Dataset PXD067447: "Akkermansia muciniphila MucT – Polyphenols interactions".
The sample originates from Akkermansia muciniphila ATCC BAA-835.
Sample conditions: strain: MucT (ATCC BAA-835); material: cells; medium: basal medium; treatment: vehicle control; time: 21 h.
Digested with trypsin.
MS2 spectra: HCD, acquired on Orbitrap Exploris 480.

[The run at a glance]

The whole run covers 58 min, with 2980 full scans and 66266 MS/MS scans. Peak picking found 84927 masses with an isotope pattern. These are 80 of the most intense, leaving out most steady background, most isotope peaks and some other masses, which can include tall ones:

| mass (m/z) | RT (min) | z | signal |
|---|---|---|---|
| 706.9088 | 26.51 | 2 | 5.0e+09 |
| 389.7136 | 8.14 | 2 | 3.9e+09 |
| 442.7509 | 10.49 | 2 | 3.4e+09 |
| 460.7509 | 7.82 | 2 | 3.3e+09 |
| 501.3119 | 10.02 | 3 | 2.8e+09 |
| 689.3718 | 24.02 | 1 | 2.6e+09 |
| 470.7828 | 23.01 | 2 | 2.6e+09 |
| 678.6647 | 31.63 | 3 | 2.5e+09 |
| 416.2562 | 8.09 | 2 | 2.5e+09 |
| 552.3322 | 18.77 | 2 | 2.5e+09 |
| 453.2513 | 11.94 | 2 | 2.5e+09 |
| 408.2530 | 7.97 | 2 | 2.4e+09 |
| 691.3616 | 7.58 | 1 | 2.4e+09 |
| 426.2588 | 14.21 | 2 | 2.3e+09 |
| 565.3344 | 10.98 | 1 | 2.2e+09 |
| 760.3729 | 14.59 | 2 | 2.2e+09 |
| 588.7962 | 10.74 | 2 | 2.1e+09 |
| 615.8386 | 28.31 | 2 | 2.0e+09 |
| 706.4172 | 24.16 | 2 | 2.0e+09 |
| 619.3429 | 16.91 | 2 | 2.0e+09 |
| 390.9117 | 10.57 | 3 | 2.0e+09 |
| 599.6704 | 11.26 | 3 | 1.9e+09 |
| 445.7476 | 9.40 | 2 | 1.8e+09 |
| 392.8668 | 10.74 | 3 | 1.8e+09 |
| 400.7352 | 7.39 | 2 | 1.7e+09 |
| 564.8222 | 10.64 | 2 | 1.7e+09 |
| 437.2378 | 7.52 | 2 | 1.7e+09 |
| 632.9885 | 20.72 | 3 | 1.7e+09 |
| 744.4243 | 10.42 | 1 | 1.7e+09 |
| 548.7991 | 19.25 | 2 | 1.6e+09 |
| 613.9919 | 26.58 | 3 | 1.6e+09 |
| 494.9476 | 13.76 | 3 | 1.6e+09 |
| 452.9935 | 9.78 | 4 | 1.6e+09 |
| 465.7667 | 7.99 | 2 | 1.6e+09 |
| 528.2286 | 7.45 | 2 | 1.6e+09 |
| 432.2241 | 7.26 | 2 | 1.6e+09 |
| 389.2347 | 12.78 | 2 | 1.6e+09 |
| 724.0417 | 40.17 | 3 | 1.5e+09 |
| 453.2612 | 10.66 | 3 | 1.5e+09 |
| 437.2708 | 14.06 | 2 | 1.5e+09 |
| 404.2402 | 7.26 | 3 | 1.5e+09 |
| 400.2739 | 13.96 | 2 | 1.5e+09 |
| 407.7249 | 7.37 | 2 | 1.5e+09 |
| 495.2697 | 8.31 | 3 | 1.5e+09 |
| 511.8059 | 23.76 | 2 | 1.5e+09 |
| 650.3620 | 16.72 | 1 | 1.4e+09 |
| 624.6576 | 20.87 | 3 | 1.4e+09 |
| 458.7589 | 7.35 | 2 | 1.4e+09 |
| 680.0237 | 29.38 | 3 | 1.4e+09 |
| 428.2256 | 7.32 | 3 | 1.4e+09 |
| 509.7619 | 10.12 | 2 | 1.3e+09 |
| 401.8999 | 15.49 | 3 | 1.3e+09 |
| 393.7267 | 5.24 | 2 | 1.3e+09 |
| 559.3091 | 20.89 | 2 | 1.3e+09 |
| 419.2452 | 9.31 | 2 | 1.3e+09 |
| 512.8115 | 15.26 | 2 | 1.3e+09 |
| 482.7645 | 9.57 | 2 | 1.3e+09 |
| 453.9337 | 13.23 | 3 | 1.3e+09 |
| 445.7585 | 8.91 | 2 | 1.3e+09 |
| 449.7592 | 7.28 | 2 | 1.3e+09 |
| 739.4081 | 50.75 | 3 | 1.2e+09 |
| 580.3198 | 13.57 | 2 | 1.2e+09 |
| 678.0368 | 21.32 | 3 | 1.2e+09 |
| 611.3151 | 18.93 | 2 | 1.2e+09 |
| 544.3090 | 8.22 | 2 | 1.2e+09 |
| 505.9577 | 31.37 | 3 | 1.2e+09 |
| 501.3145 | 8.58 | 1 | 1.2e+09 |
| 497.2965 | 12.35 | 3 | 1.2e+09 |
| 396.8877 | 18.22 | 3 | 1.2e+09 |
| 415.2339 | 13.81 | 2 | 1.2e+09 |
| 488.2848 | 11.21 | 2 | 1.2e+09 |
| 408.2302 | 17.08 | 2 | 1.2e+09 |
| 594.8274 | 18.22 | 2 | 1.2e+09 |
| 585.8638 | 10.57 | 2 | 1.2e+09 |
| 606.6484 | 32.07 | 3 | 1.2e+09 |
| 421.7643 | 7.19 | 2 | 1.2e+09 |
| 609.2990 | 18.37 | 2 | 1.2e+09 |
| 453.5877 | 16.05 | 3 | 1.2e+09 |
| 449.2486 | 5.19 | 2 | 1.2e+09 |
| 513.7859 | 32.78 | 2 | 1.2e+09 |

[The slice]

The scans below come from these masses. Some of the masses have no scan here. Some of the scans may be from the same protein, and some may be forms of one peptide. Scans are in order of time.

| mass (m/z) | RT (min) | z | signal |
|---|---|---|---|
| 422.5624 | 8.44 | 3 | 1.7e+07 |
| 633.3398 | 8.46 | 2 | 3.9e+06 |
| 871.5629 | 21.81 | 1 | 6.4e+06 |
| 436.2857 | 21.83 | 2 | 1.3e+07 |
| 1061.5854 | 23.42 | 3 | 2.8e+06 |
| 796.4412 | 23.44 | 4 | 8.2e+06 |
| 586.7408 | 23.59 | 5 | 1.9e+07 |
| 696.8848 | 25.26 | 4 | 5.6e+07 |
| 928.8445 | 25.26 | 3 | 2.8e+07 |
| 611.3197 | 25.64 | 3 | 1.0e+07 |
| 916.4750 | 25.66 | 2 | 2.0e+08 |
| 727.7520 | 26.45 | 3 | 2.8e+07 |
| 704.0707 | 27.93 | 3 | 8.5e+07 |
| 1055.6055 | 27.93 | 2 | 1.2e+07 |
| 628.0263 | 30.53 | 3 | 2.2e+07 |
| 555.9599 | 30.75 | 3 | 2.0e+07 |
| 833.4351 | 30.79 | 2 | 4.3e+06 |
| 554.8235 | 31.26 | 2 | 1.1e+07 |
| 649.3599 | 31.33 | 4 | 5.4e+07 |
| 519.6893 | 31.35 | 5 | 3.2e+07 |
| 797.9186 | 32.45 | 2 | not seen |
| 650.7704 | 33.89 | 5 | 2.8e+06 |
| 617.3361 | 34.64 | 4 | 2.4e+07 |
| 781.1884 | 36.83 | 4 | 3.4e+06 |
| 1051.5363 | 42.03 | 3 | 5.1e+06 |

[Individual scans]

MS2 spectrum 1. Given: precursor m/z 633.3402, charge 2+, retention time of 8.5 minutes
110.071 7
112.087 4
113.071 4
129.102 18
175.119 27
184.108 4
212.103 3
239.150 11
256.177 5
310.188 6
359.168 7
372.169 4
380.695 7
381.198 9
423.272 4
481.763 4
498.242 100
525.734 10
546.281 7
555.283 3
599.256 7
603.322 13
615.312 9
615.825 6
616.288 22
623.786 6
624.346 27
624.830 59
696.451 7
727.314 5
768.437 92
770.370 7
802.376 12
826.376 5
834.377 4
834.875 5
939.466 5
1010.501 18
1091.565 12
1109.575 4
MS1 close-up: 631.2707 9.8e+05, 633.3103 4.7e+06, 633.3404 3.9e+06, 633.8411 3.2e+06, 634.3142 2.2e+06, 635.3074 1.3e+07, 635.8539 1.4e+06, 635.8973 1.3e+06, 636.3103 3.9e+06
Putative peptide: VRALVNDHGER - very strong
Source protein: Translation initiation factor IF-2 (infB, B2UQQ3)
Ion assignments: H immonium = 110.071, R-NH3 immonium = 112.087, y(1) = 175.119, b(2)-NH3 = 239.150, b(2) = 256.177, b(3)-NH3 = 310.188, b(4)-NH3 = 423.272, b(9)^2+ = 481.763, y(4) = 498.242, b(10)^2+ = 546.281, p-NH3^2+ = 624.830, y(6) = 727.314, b(7) = 768.437, y(7) = 826.376, y(8) = 939.466, y(9) = 1010.501, b(10) = 1091.565

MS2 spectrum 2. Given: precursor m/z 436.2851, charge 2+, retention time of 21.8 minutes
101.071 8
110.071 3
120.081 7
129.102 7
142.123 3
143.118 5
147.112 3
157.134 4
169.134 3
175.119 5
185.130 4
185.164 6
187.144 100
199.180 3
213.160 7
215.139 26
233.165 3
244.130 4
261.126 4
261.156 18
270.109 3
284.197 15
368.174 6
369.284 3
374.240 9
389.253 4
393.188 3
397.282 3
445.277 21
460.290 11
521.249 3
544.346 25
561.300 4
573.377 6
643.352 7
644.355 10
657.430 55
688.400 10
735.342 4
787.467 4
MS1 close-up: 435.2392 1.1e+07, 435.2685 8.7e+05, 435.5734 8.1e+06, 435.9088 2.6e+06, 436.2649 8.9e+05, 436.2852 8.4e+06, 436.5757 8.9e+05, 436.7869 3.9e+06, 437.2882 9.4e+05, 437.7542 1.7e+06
Putative peptide: TIIVAINK - very strong
Source protein: Translation initiation factor IF-2 (infB, B2UQQ3)
Ion assignments: y(1)-H2O = 129.102, y(1) = 147.112, int AI-CO = 157.134, int AI = 185.130, int IV-CO = 185.164, a(2) = 187.144, int IV = 213.160, b(2) = 215.139, y(2)-NH3 = 244.130, y(2) = 261.156, int IVA = 284.197, y(3) = 374.240, int IIVA = 397.282, y(4) = 445.277, y(5) = 544.346, y(6) = 657.430

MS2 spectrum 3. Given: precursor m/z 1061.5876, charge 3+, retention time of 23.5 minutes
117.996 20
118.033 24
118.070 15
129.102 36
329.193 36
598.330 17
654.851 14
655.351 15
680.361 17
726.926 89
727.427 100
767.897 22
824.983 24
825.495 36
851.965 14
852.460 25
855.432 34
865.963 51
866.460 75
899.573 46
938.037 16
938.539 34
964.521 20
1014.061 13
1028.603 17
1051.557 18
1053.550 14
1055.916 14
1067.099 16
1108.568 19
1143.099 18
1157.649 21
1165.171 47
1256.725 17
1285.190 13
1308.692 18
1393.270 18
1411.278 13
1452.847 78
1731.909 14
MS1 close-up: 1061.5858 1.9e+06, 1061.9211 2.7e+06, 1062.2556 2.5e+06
Putative peptide: GGGVKAQQEPVKEPEPVPVVEEPKATLITR - strong
Source protein: Translation initiation factor IF-2 (infB, B2UQQ3)
Ion assignments: b(7) = 598.330, b(13)^2+ = 654.851, b(13)^2+ 13C = 655.351, int PVKEPE = 680.361, y(13)^2+ = 726.926, y(13)^2+ 13C = 727.427, b(15)^2+ = 767.897, y(15)^2+ = 824.983, b(9) = 855.432, b(17)^2+ = 865.963, b(17)^2+ 13C = 866.460, y(8) = 899.573, y(17)^2+ = 938.037, y(17)^2+ 13C = 938.539, y(9) = 1028.603, b(11) = 1051.557, p-NH3^3+ = 1055.916, y(10) = 1157.649, y(11) = 1256.725, b(13) = 1308.692, y(13) = 1452.847

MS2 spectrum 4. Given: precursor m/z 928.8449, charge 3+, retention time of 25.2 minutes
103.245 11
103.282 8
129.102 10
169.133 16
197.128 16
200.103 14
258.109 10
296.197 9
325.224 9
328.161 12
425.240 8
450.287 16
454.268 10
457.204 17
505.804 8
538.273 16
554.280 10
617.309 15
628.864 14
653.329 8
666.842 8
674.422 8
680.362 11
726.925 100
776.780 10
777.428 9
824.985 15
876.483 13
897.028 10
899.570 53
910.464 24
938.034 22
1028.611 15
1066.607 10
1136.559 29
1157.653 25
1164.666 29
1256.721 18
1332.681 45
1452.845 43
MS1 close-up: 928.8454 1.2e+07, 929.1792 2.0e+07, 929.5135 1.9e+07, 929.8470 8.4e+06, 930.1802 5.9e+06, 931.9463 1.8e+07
Compared with scan 3, this peptide measures about 398.23 Da lighter. The peaks in common include scan 3's y(8), y(9), y(10), y(11), y(13), y(13)^2+, y(15)^2+ and y(17)^2+. Moved by the same mass, divided by the ion's charge: scan 3's b(7) to 200.103 (b(2) here), b(9) to 457.204 (b(4) here), b(11) to 653.329 (b(6) here), b(13) to 910.464 (b(8) here), b(17)^2+ to 666.842 (b(12)^2+ here).
Putative peptide: AQQEPVKEPEPVPVVEEPKATLITR - very strong
Source protein: Translation initiation factor IF-2 (infB, B2UQQ3)
Ion assignments: int PV-CO = 169.133, int PV = 197.128, b(2) = 200.103, int QE = 258.109, int VPV = 296.197, int PVK = 325.224, b(3) = 328.161, int PVVE = 425.240, y(8)^2+ = 450.287, int EPVK = 454.268, b(4) = 457.204, y(9)-H2O^2+ = 505.804, int PVVEE = 554.280, b(11)^2+ = 617.309, y(11)^2+ = 628.864, b(6) = 653.329, b(12)^2+ = 666.842, y(6) = 674.422, int PVKEPE = 680.362, y(13)^2+ = 726.925, y(15)^2+ = 824.985, y(8) = 899.570, b(8) = 910.464, y(17)^2+ = 938.034, y(9) = 1028.611, y(19)^2+ = 1066.607, b(10) = 1136.559, y(10) = 1157.653, y(21)^2+ = 1164.666, y(11) = 1256.721, b(12) = 1332.681, y(13) = 1452.845

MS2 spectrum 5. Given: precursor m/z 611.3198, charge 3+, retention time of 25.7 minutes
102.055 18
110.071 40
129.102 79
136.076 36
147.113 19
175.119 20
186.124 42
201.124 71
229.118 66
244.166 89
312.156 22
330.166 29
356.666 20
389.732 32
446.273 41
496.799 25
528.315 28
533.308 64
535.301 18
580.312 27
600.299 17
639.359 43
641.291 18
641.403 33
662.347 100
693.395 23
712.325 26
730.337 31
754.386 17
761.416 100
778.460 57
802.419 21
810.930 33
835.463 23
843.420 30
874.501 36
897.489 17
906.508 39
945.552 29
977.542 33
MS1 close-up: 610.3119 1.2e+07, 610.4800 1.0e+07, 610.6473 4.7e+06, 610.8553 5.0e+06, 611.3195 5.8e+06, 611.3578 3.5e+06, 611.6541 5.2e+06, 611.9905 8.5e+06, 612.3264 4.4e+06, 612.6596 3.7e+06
Putative peptide: VEPGTGSSATAIVESGTIR - strong
Source protein: Translation initiation factor IF-2 (infB, B2UQQ3)
Ion assignments: E immonium = 102.055, y(1) = 175.119, y(3)-H2O^2+ = 186.124, a(2) = 201.124, b(2) = 229.118, y(4) = 446.273, y(5) = 533.308, y(6) = 662.347, y(7) = 761.416, y(17)^2+ = 802.419, y(8) = 874.501
Probable co-eluting peptide: DLTLHIAAAAPK [z=2] - y(1) = 147.113, y(2) = 244.166, b(3) = 330.166, y(6) = 528.315, b(5) = 580.312, y(7) = 641.403, b(6) = 693.395, y(8) = 778.460, b(8) = 835.463, b(9) = 906.508, b(10) = 977.542

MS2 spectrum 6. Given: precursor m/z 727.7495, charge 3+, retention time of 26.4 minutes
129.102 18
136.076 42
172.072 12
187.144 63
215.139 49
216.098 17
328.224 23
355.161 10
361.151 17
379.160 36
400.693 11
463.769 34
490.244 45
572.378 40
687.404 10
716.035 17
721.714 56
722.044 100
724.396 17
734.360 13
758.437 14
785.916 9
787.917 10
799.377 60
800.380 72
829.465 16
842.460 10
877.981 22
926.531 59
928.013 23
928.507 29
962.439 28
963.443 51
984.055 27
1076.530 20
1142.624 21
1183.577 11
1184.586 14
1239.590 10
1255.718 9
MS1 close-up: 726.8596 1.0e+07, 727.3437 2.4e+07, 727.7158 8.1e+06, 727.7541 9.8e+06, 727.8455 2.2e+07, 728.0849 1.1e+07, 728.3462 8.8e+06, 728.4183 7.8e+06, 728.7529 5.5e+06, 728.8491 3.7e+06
Putative peptide: TIIVAINKC[+71.0371]DLPAADPVKTK - moderate
Source protein: Translation initiation factor IF-2 (infB, B2UQQ3), if the peptide is right
Ion assignments: y(1)-H2O = 129.102, a(2) = 187.144, b(2) = 215.139, b(3) = 328.224, int PAAD = 355.161, y(9)^2+ = 463.769, y(5) = 572.378, y(6) = 687.404, y(7) = 758.437, y(14)^2+ = 785.916, y(15)^2+ = 842.460, y(16)^2+ = 877.981, y(9) = 926.531, y(18)^2+ = 984.055, b(10) = 1142.624, b(11) = 1255.718

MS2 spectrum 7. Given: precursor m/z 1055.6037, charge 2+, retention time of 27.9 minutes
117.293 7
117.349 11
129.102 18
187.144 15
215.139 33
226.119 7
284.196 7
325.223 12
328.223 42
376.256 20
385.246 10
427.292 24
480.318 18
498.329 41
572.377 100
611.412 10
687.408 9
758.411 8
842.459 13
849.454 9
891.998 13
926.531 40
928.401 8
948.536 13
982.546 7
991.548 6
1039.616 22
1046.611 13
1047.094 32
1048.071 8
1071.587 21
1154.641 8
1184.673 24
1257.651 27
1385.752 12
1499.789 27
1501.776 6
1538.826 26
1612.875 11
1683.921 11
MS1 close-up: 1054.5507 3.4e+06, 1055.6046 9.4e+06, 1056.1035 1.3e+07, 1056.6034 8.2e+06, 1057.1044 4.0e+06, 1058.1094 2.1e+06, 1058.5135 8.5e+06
Compared with scan 2, the neutral mass is about 1238.64 Da heavier. Shared peaks include scan 2's b(2). Moved by the same mass: that scan's y(1) to 1385.752 (y(13) here), y(2) to 1499.789 (y(14) here), y(3) to 1612.875 (y(15) here), y(4) to 1683.921 (y(16) here).
Putative peptide: TIIVAINKCDLPAADPVKTK - very strong
Source protein: Translation initiation factor IF-2 (infB, B2UQQ3)
Ion assignments: y(1)-H2O = 129.102, a(2) = 187.144, b(2) = 215.139, int IVA = 284.196, int PVK = 325.223, b(3) = 328.223, y(3) = 376.256, b(4) = 427.292, b(5)-H2O = 480.318, b(5) = 498.329, y(5) = 572.377, b(6) = 611.412, y(6) = 687.408, y(16)^2+ = 842.459, y(17)^2+ = 891.998, y(9) = 926.531, y(18)^2+ = 948.536, b(19)^2+ = 982.546, y(10) = 1039.616, p-NH3^2+ = 1047.094, b(10) = 1071.587, y(11) = 1154.641, b(11) = 1184.673, y(12) = 1257.651, y(13) = 1385.752, y(14) = 1499.789, b(15) = 1538.826, y(15) = 1612.875, y(16) = 1683.921

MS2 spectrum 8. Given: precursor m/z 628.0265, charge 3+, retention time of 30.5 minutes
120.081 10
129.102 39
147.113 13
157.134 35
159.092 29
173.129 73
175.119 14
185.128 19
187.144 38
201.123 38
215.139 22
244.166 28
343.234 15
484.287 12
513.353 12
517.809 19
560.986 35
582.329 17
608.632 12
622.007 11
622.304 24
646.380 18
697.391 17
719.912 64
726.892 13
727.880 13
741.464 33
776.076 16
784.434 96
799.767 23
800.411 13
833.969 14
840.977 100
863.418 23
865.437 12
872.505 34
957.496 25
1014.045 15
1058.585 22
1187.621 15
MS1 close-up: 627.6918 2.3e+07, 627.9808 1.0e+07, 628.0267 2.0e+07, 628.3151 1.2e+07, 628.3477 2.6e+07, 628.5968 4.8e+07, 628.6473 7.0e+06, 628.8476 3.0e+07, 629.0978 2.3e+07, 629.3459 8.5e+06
Putative peptide: TIIVAINKCDLPAADPVK at M+1 - moderate
Source protein: Translation initiation factor IF-2 (infB, B2UQQ3), if the peptide is right
Ion assignments: y(1)-H2O = 129.102, y(1) = 147.113, a(2) = 187.144, b(2) = 215.139, y(3) = 343.234, y(6)-H2O = 582.329, p-NH3^3+ = 622.007, y(7) = 697.391, y(14)^2+ = 727.880, y(16)^2+ = 833.969

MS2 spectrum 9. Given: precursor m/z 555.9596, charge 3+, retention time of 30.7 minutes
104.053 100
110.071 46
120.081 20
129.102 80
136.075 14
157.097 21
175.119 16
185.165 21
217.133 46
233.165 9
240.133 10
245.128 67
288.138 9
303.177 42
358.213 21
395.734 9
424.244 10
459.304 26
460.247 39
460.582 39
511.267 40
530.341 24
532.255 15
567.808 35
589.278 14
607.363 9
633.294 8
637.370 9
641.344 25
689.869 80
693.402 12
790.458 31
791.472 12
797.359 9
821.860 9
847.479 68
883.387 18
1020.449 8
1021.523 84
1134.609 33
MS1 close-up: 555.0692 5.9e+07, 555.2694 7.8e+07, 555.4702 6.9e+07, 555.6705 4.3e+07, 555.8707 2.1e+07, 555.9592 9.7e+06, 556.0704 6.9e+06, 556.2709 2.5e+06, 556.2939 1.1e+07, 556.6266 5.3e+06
Putative peptide: VGMPFIC[+71.0371]GPYAGKVR - strong
Source protein: Translation initiation factor IF-2 (infB, B2UQQ3)
Ion assignments: M immonium = 104.053, F immonium = 120.081, a(2) = 129.102, Y immonium = 136.075, b(2) = 157.097, y(1) = 175.119, int PF-CO = 217.133, int PF = 245.128, b(3) = 288.138, int PFI = 358.213, y(7)^2+ = 395.734, y(8)^2+ = 424.244, y(4) = 459.304, y(12)^3+ = 460.247, y(12)^3+ 13C = 460.582, y(9)^2+ = 511.267, y(5) = 530.341, b(5) = 532.255, y(10)^2+ = 567.808, int PFIC[+71.0371]G = 589.278, y(11)^2+ = 641.344, y(12)^2+ = 689.869, y(6) = 693.402, y(7) = 790.458, y(8) = 847.479, y(9) = 1021.523, y(10) = 1134.609

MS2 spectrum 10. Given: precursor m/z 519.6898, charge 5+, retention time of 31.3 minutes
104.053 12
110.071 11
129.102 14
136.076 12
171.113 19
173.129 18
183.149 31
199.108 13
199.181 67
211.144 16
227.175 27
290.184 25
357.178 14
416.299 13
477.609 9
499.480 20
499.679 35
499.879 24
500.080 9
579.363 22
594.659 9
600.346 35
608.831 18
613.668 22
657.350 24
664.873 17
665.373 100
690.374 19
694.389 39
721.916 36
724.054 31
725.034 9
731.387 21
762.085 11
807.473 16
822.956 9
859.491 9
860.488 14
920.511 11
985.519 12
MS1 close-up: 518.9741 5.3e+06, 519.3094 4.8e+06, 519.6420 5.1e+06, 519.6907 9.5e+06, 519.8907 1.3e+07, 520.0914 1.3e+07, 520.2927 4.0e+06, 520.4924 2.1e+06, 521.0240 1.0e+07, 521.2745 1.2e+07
Putative peptide: TPIITVMGHVDHGKTSLLDYIRK - very strong
Source protein: Translation initiation factor IF-2 (infB, B2UQQ3)
Ion assignments: M immonium = 104.053, H immonium = 110.071, y(1)-H2O = 129.102, Y immonium = 136.076, a(2) = 171.113, b(2) = 199.108, y(4)^2+ = 290.184, y(3) = 416.299, y(12)^3+ = 477.609, y(22)^5+ = 499.480, y(22)^5+ 13C = 499.679, y(22)^5+ 13C2 = 499.879, y(22)^5+ 13C3 = 500.080, y(4) = 579.363, y(15)^3+ = 594.659, y(16)^3+ = 613.668, y(17)^3+ = 657.350, y(18)^3+ = 690.374, y(5) = 694.389, y(19)^3+ = 724.054, y(6) = 807.473, y(14)^2+ = 822.956, y(17)^2+ = 985.519

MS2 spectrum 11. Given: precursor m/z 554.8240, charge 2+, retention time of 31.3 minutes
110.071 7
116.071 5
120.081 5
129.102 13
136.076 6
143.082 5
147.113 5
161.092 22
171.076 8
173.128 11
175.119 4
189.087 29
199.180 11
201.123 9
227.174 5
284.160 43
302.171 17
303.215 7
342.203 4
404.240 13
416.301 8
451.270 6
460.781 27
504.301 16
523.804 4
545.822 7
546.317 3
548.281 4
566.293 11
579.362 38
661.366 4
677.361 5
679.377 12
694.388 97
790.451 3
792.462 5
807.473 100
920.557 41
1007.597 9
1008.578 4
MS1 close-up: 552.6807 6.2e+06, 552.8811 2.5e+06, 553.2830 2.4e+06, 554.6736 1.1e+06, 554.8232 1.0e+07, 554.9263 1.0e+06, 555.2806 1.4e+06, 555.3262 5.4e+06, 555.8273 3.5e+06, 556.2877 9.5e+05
Compared with scan 10, this peptide measures about 1485.78 Da lighter. The peaks in common include scan 10's y(3), y(4), y(5) and y(6).
Putative peptide: TSLLDYIRK - very strong
Source protein: Translation initiation factor IF-2 (infB, B2UQQ3)
Ion assignments: y(1)-H2O = 129.102, Y immonium = 136.076, y(1) = 147.113, a(2) = 161.092, b(2)-H2O = 171.076, int SL-CO = 173.128, b(2) = 189.087, int LL-CO = 199.180, int SL = 201.123, int LL = 227.174, b(3)-H2O = 284.160, b(3) = 302.171, y(2) = 303.215, int LLD = 342.203, y(6)^2+ = 404.240, y(3) = 416.301, y(7)^2+ = 460.781, y(8)^2+ = 504.301, p-H2O^2+ = 545.822, int DYIR = 548.281, y(4) = 579.362, y(5)-NH3 = 677.361, y(5) = 694.388, y(6)-NH3 = 790.451, y(6) = 807.473, y(7) = 920.557, y(8) = 1007.597

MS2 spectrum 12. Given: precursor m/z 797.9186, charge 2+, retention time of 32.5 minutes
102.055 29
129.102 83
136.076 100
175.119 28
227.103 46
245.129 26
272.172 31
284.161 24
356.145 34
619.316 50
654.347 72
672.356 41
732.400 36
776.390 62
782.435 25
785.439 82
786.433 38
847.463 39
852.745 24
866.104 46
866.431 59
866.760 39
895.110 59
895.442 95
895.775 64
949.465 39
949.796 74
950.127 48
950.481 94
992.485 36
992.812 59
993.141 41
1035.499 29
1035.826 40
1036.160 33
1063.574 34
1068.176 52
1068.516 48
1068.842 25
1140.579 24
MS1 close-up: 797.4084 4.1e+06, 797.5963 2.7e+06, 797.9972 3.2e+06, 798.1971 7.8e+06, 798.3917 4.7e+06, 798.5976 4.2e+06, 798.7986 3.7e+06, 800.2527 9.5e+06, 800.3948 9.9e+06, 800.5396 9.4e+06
Against scan 9, this peptide measures about 71.03 Da lighter. Shared peaks include that scan's y(1) and y(8). Shifted by that mass, divided by the ion's charge: that scan's y(9) to 950.481, y(10) to 1063.574, y(12)^2+ to 654.347.
Putative peptide: VGMPFICGPYAGKVR - strong
Source protein: Translation initiation factor IF-2 (infB, B2UQQ3)
Ion assignments: a(2) = 129.102, Y immonium = 136.076, y(1) = 175.119, y(12)^2+ = 654.347, y(8) = 847.463, y(9) = 950.481, y(10) = 1063.574

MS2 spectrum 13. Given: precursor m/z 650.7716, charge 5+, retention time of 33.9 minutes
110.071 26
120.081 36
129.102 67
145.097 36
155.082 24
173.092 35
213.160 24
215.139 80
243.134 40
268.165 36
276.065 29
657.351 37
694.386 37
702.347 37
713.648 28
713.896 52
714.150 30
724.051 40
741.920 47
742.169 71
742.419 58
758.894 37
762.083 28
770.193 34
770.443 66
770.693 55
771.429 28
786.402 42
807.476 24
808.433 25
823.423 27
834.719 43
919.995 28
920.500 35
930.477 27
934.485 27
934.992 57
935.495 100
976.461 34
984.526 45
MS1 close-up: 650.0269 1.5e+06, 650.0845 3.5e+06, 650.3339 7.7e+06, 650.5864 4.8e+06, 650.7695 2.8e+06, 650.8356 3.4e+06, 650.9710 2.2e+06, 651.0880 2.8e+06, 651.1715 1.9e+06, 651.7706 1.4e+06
Against scan 10, the neutral mass is about 655.41 Da heavier. The peaks in common include that scan's y(5), y(6), y(17)^3+ and y(19)^3+.
Putative peptide: ATLITRTPIITVMGHVDHGKTSLLDYIRK - weak
Source protein: Translation initiation factor IF-2 (infB, B2UQQ3), if the peptide is right
Ion assignments: H immonium = 110.071, y(1)-H2O = 129.102, a(2) = 145.097, b(2)-H2O = 155.082, b(2) = 173.092, b(3)-H2O = 268.165, y(17)^3+ = 657.351, y(5) = 694.386, y(19)^3+ = 724.051, y(6) = 807.476, y(16)^2+ = 919.995, y(16)^2+ 13C = 920.500

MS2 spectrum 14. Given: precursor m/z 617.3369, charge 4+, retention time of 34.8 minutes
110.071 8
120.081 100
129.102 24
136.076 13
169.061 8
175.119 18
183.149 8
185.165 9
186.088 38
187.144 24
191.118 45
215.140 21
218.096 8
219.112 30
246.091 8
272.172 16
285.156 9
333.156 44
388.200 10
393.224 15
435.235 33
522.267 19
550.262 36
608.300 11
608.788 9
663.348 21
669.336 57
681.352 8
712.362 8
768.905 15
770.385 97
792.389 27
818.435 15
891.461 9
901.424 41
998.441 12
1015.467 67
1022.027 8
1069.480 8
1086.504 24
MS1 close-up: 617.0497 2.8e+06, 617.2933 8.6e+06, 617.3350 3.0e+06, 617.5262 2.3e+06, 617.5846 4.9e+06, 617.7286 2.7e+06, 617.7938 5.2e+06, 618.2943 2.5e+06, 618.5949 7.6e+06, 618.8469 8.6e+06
Putative peptide: TPIITVMGHVDHGKTSLLDYIR - weak
Source protein: Translation initiation factor IF-2 (infB, B2UQQ3), if the peptide is right
Ion assignments: H immonium = 110.071, Y immonium = 136.076, y(1) = 175.119, y(18)^3+ = 681.352, y(14)-H2O^2+ = 818.435
Probable co-eluting peptide: FANMTFEAFR [z=2] - b(2) = 219.112, b(3) = 333.156, y(3) = 393.224, y(4) = 522.267, y(5) = 669.336, y(6) = 770.385, y(7) = 901.424, y(8) = 1015.467, y(9) = 1086.504

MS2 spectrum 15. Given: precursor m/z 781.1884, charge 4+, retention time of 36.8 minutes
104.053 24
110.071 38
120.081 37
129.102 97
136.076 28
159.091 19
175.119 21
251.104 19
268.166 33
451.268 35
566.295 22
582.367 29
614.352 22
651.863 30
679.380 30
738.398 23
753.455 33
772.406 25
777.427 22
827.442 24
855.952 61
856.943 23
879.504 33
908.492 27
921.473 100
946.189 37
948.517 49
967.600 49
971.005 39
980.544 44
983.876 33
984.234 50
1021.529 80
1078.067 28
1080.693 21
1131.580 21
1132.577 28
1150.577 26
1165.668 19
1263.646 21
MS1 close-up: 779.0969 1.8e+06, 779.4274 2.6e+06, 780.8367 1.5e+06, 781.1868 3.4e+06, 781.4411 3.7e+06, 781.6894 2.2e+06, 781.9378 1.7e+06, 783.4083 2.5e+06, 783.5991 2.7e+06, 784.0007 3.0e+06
Putative peptide: ATLITRTPIITVMGHVDHGKTSLLDYIR - very strong
Source protein: Translation initiation factor IF-2 (infB, B2UQQ3)
Ion assignments: M immonium = 104.053, H immonium = 110.071, Y immonium = 136.076, y(1) = 175.119, b(3)-H2O = 268.166, y(3) = 451.268, y(4) = 566.295, b(11)-H2O^2+ = 582.367, y(11)^2+ = 651.863, y(5) = 679.380, b(22)^3+ = 777.427, y(14)^2+ = 827.442, y(15)^2+ = 855.952, y(7) = 879.504, y(24)^3+ = 908.492, y(16)^2+ = 921.473, y(25)^3+ = 946.189, b(9) = 967.600, y(17)^2+ = 971.005, y(8) = 980.544, y(26)^3+ = 983.876, y(18)^2+ = 1021.529, y(19)^2+ = 1078.067, y(10) = 1165.668

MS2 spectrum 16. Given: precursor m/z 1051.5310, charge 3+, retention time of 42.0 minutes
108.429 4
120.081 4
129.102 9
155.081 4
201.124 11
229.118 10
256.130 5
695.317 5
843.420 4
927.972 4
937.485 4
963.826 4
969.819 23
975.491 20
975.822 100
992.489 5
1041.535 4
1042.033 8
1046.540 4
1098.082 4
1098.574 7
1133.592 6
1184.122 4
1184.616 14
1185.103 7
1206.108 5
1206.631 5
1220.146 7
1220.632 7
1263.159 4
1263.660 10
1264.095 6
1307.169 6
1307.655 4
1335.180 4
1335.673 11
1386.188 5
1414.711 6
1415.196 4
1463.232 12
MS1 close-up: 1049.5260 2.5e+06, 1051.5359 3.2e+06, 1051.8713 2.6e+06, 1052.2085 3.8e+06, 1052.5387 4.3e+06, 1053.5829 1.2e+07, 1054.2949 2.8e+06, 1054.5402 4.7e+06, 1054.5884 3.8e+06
Putative peptide: VEPGTGSSATAIVESGTIRVGMPFICGPYAGK - strong
Source protein: Translation initiation factor IF-2 (infB, B2UQQ3)
Ion assignments: F immonium = 120.081, y(1)-H2O = 129.102, a(2) = 201.124, b(2) = 229.118, y(7) = 695.317, y(30)^3+ = 975.491, y(20)^2+ = 1041.535, b(22)-H2O^2+ = 1042.033, y(21)^2+ = 1098.082, y(21)^2+ 13C = 1098.574, y(22)^2+ = 1133.592, y(23)^2+ = 1184.122, b(25)-H2O^2+ = 1220.632, y(25)^2+ = 1263.159, y(25)^2+ 13C = 1263.660, y(27)^2+ = 1335.180, y(27)^2+ 13C = 1335.673

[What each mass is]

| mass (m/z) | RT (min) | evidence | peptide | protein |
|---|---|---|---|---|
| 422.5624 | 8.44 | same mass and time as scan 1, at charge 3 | VRALVNDHGER | infB |
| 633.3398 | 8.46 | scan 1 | VRALVNDHGER | infB |
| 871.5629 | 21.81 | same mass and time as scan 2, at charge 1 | TIIVAINK | infB |
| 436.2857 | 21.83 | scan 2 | TIIVAINK | infB |
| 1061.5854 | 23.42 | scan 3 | GGGVKAQQEPVKEPEPVPVVEEPKATLITR | infB |
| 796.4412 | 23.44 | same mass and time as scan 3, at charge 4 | GGGVKAQQEPVKEPEPVPVVEEPKATLITR | infB |
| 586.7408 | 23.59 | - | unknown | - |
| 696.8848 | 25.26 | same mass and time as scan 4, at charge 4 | AQQEPVKEPEPVPVVEEPKATLITR | infB |
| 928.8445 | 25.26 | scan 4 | AQQEPVKEPEPVPVVEEPKATLITR | infB |
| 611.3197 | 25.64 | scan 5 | VEPGTGSSATAIVESGTIR | infB |
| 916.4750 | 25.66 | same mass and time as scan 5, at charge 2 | VEPGTGSSATAIVESGTIR | infB |
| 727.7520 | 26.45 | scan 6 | TIIVAINKC[+71.0371]DLPAADPVKTK (uncertain) | infB, if the peptide is right |
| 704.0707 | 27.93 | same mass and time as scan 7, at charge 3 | TIIVAINKCDLPAADPVKTK | infB |
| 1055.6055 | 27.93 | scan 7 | TIIVAINKCDLPAADPVKTK | infB |
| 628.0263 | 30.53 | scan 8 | TIIVAINKCDLPAADPVK at M+1 (uncertain) | infB, if the peptide is right |
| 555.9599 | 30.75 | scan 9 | VGMPFIC[+71.0371]GPYAGKVR | infB |
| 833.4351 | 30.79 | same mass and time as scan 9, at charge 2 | VGMPFIC[+71.0371]GPYAGKVR | infB |
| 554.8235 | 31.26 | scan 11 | TSLLDYIRK | infB |
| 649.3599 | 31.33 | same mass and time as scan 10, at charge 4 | TPIITVMGHVDHGKTSLLDYIRK | infB |
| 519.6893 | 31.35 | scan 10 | TPIITVMGHVDHGKTSLLDYIRK | infB |
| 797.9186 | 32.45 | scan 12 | VGMPFICGPYAGKVR | infB |
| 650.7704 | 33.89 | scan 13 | ATLITRTPIITVMGHVDHGKTSLLDYIRK (uncertain) | infB, if the peptide is right |
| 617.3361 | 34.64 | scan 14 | TPIITVMGHVDHGKTSLLDYIR (uncertain) | infB, if the peptide is right |
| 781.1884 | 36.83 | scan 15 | ATLITRTPIITVMGHVDHGKTSLLDYIR | infB |
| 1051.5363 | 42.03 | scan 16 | VEPGTGSSATAIVESGTIRVGMPFICGPYAGK | infB |

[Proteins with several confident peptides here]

- Scans 1, 2, 3, 4, 5, 7, 9, 10, 11, 12, 15 and 16: 11 peptides of Translation initiation factor IF-2 (infB, B2UQQ3). These scans cover residues 155-207, 286-305 and 368-410 of its 683 residues. Scans 6, 8, 13 and 14 may belong here too.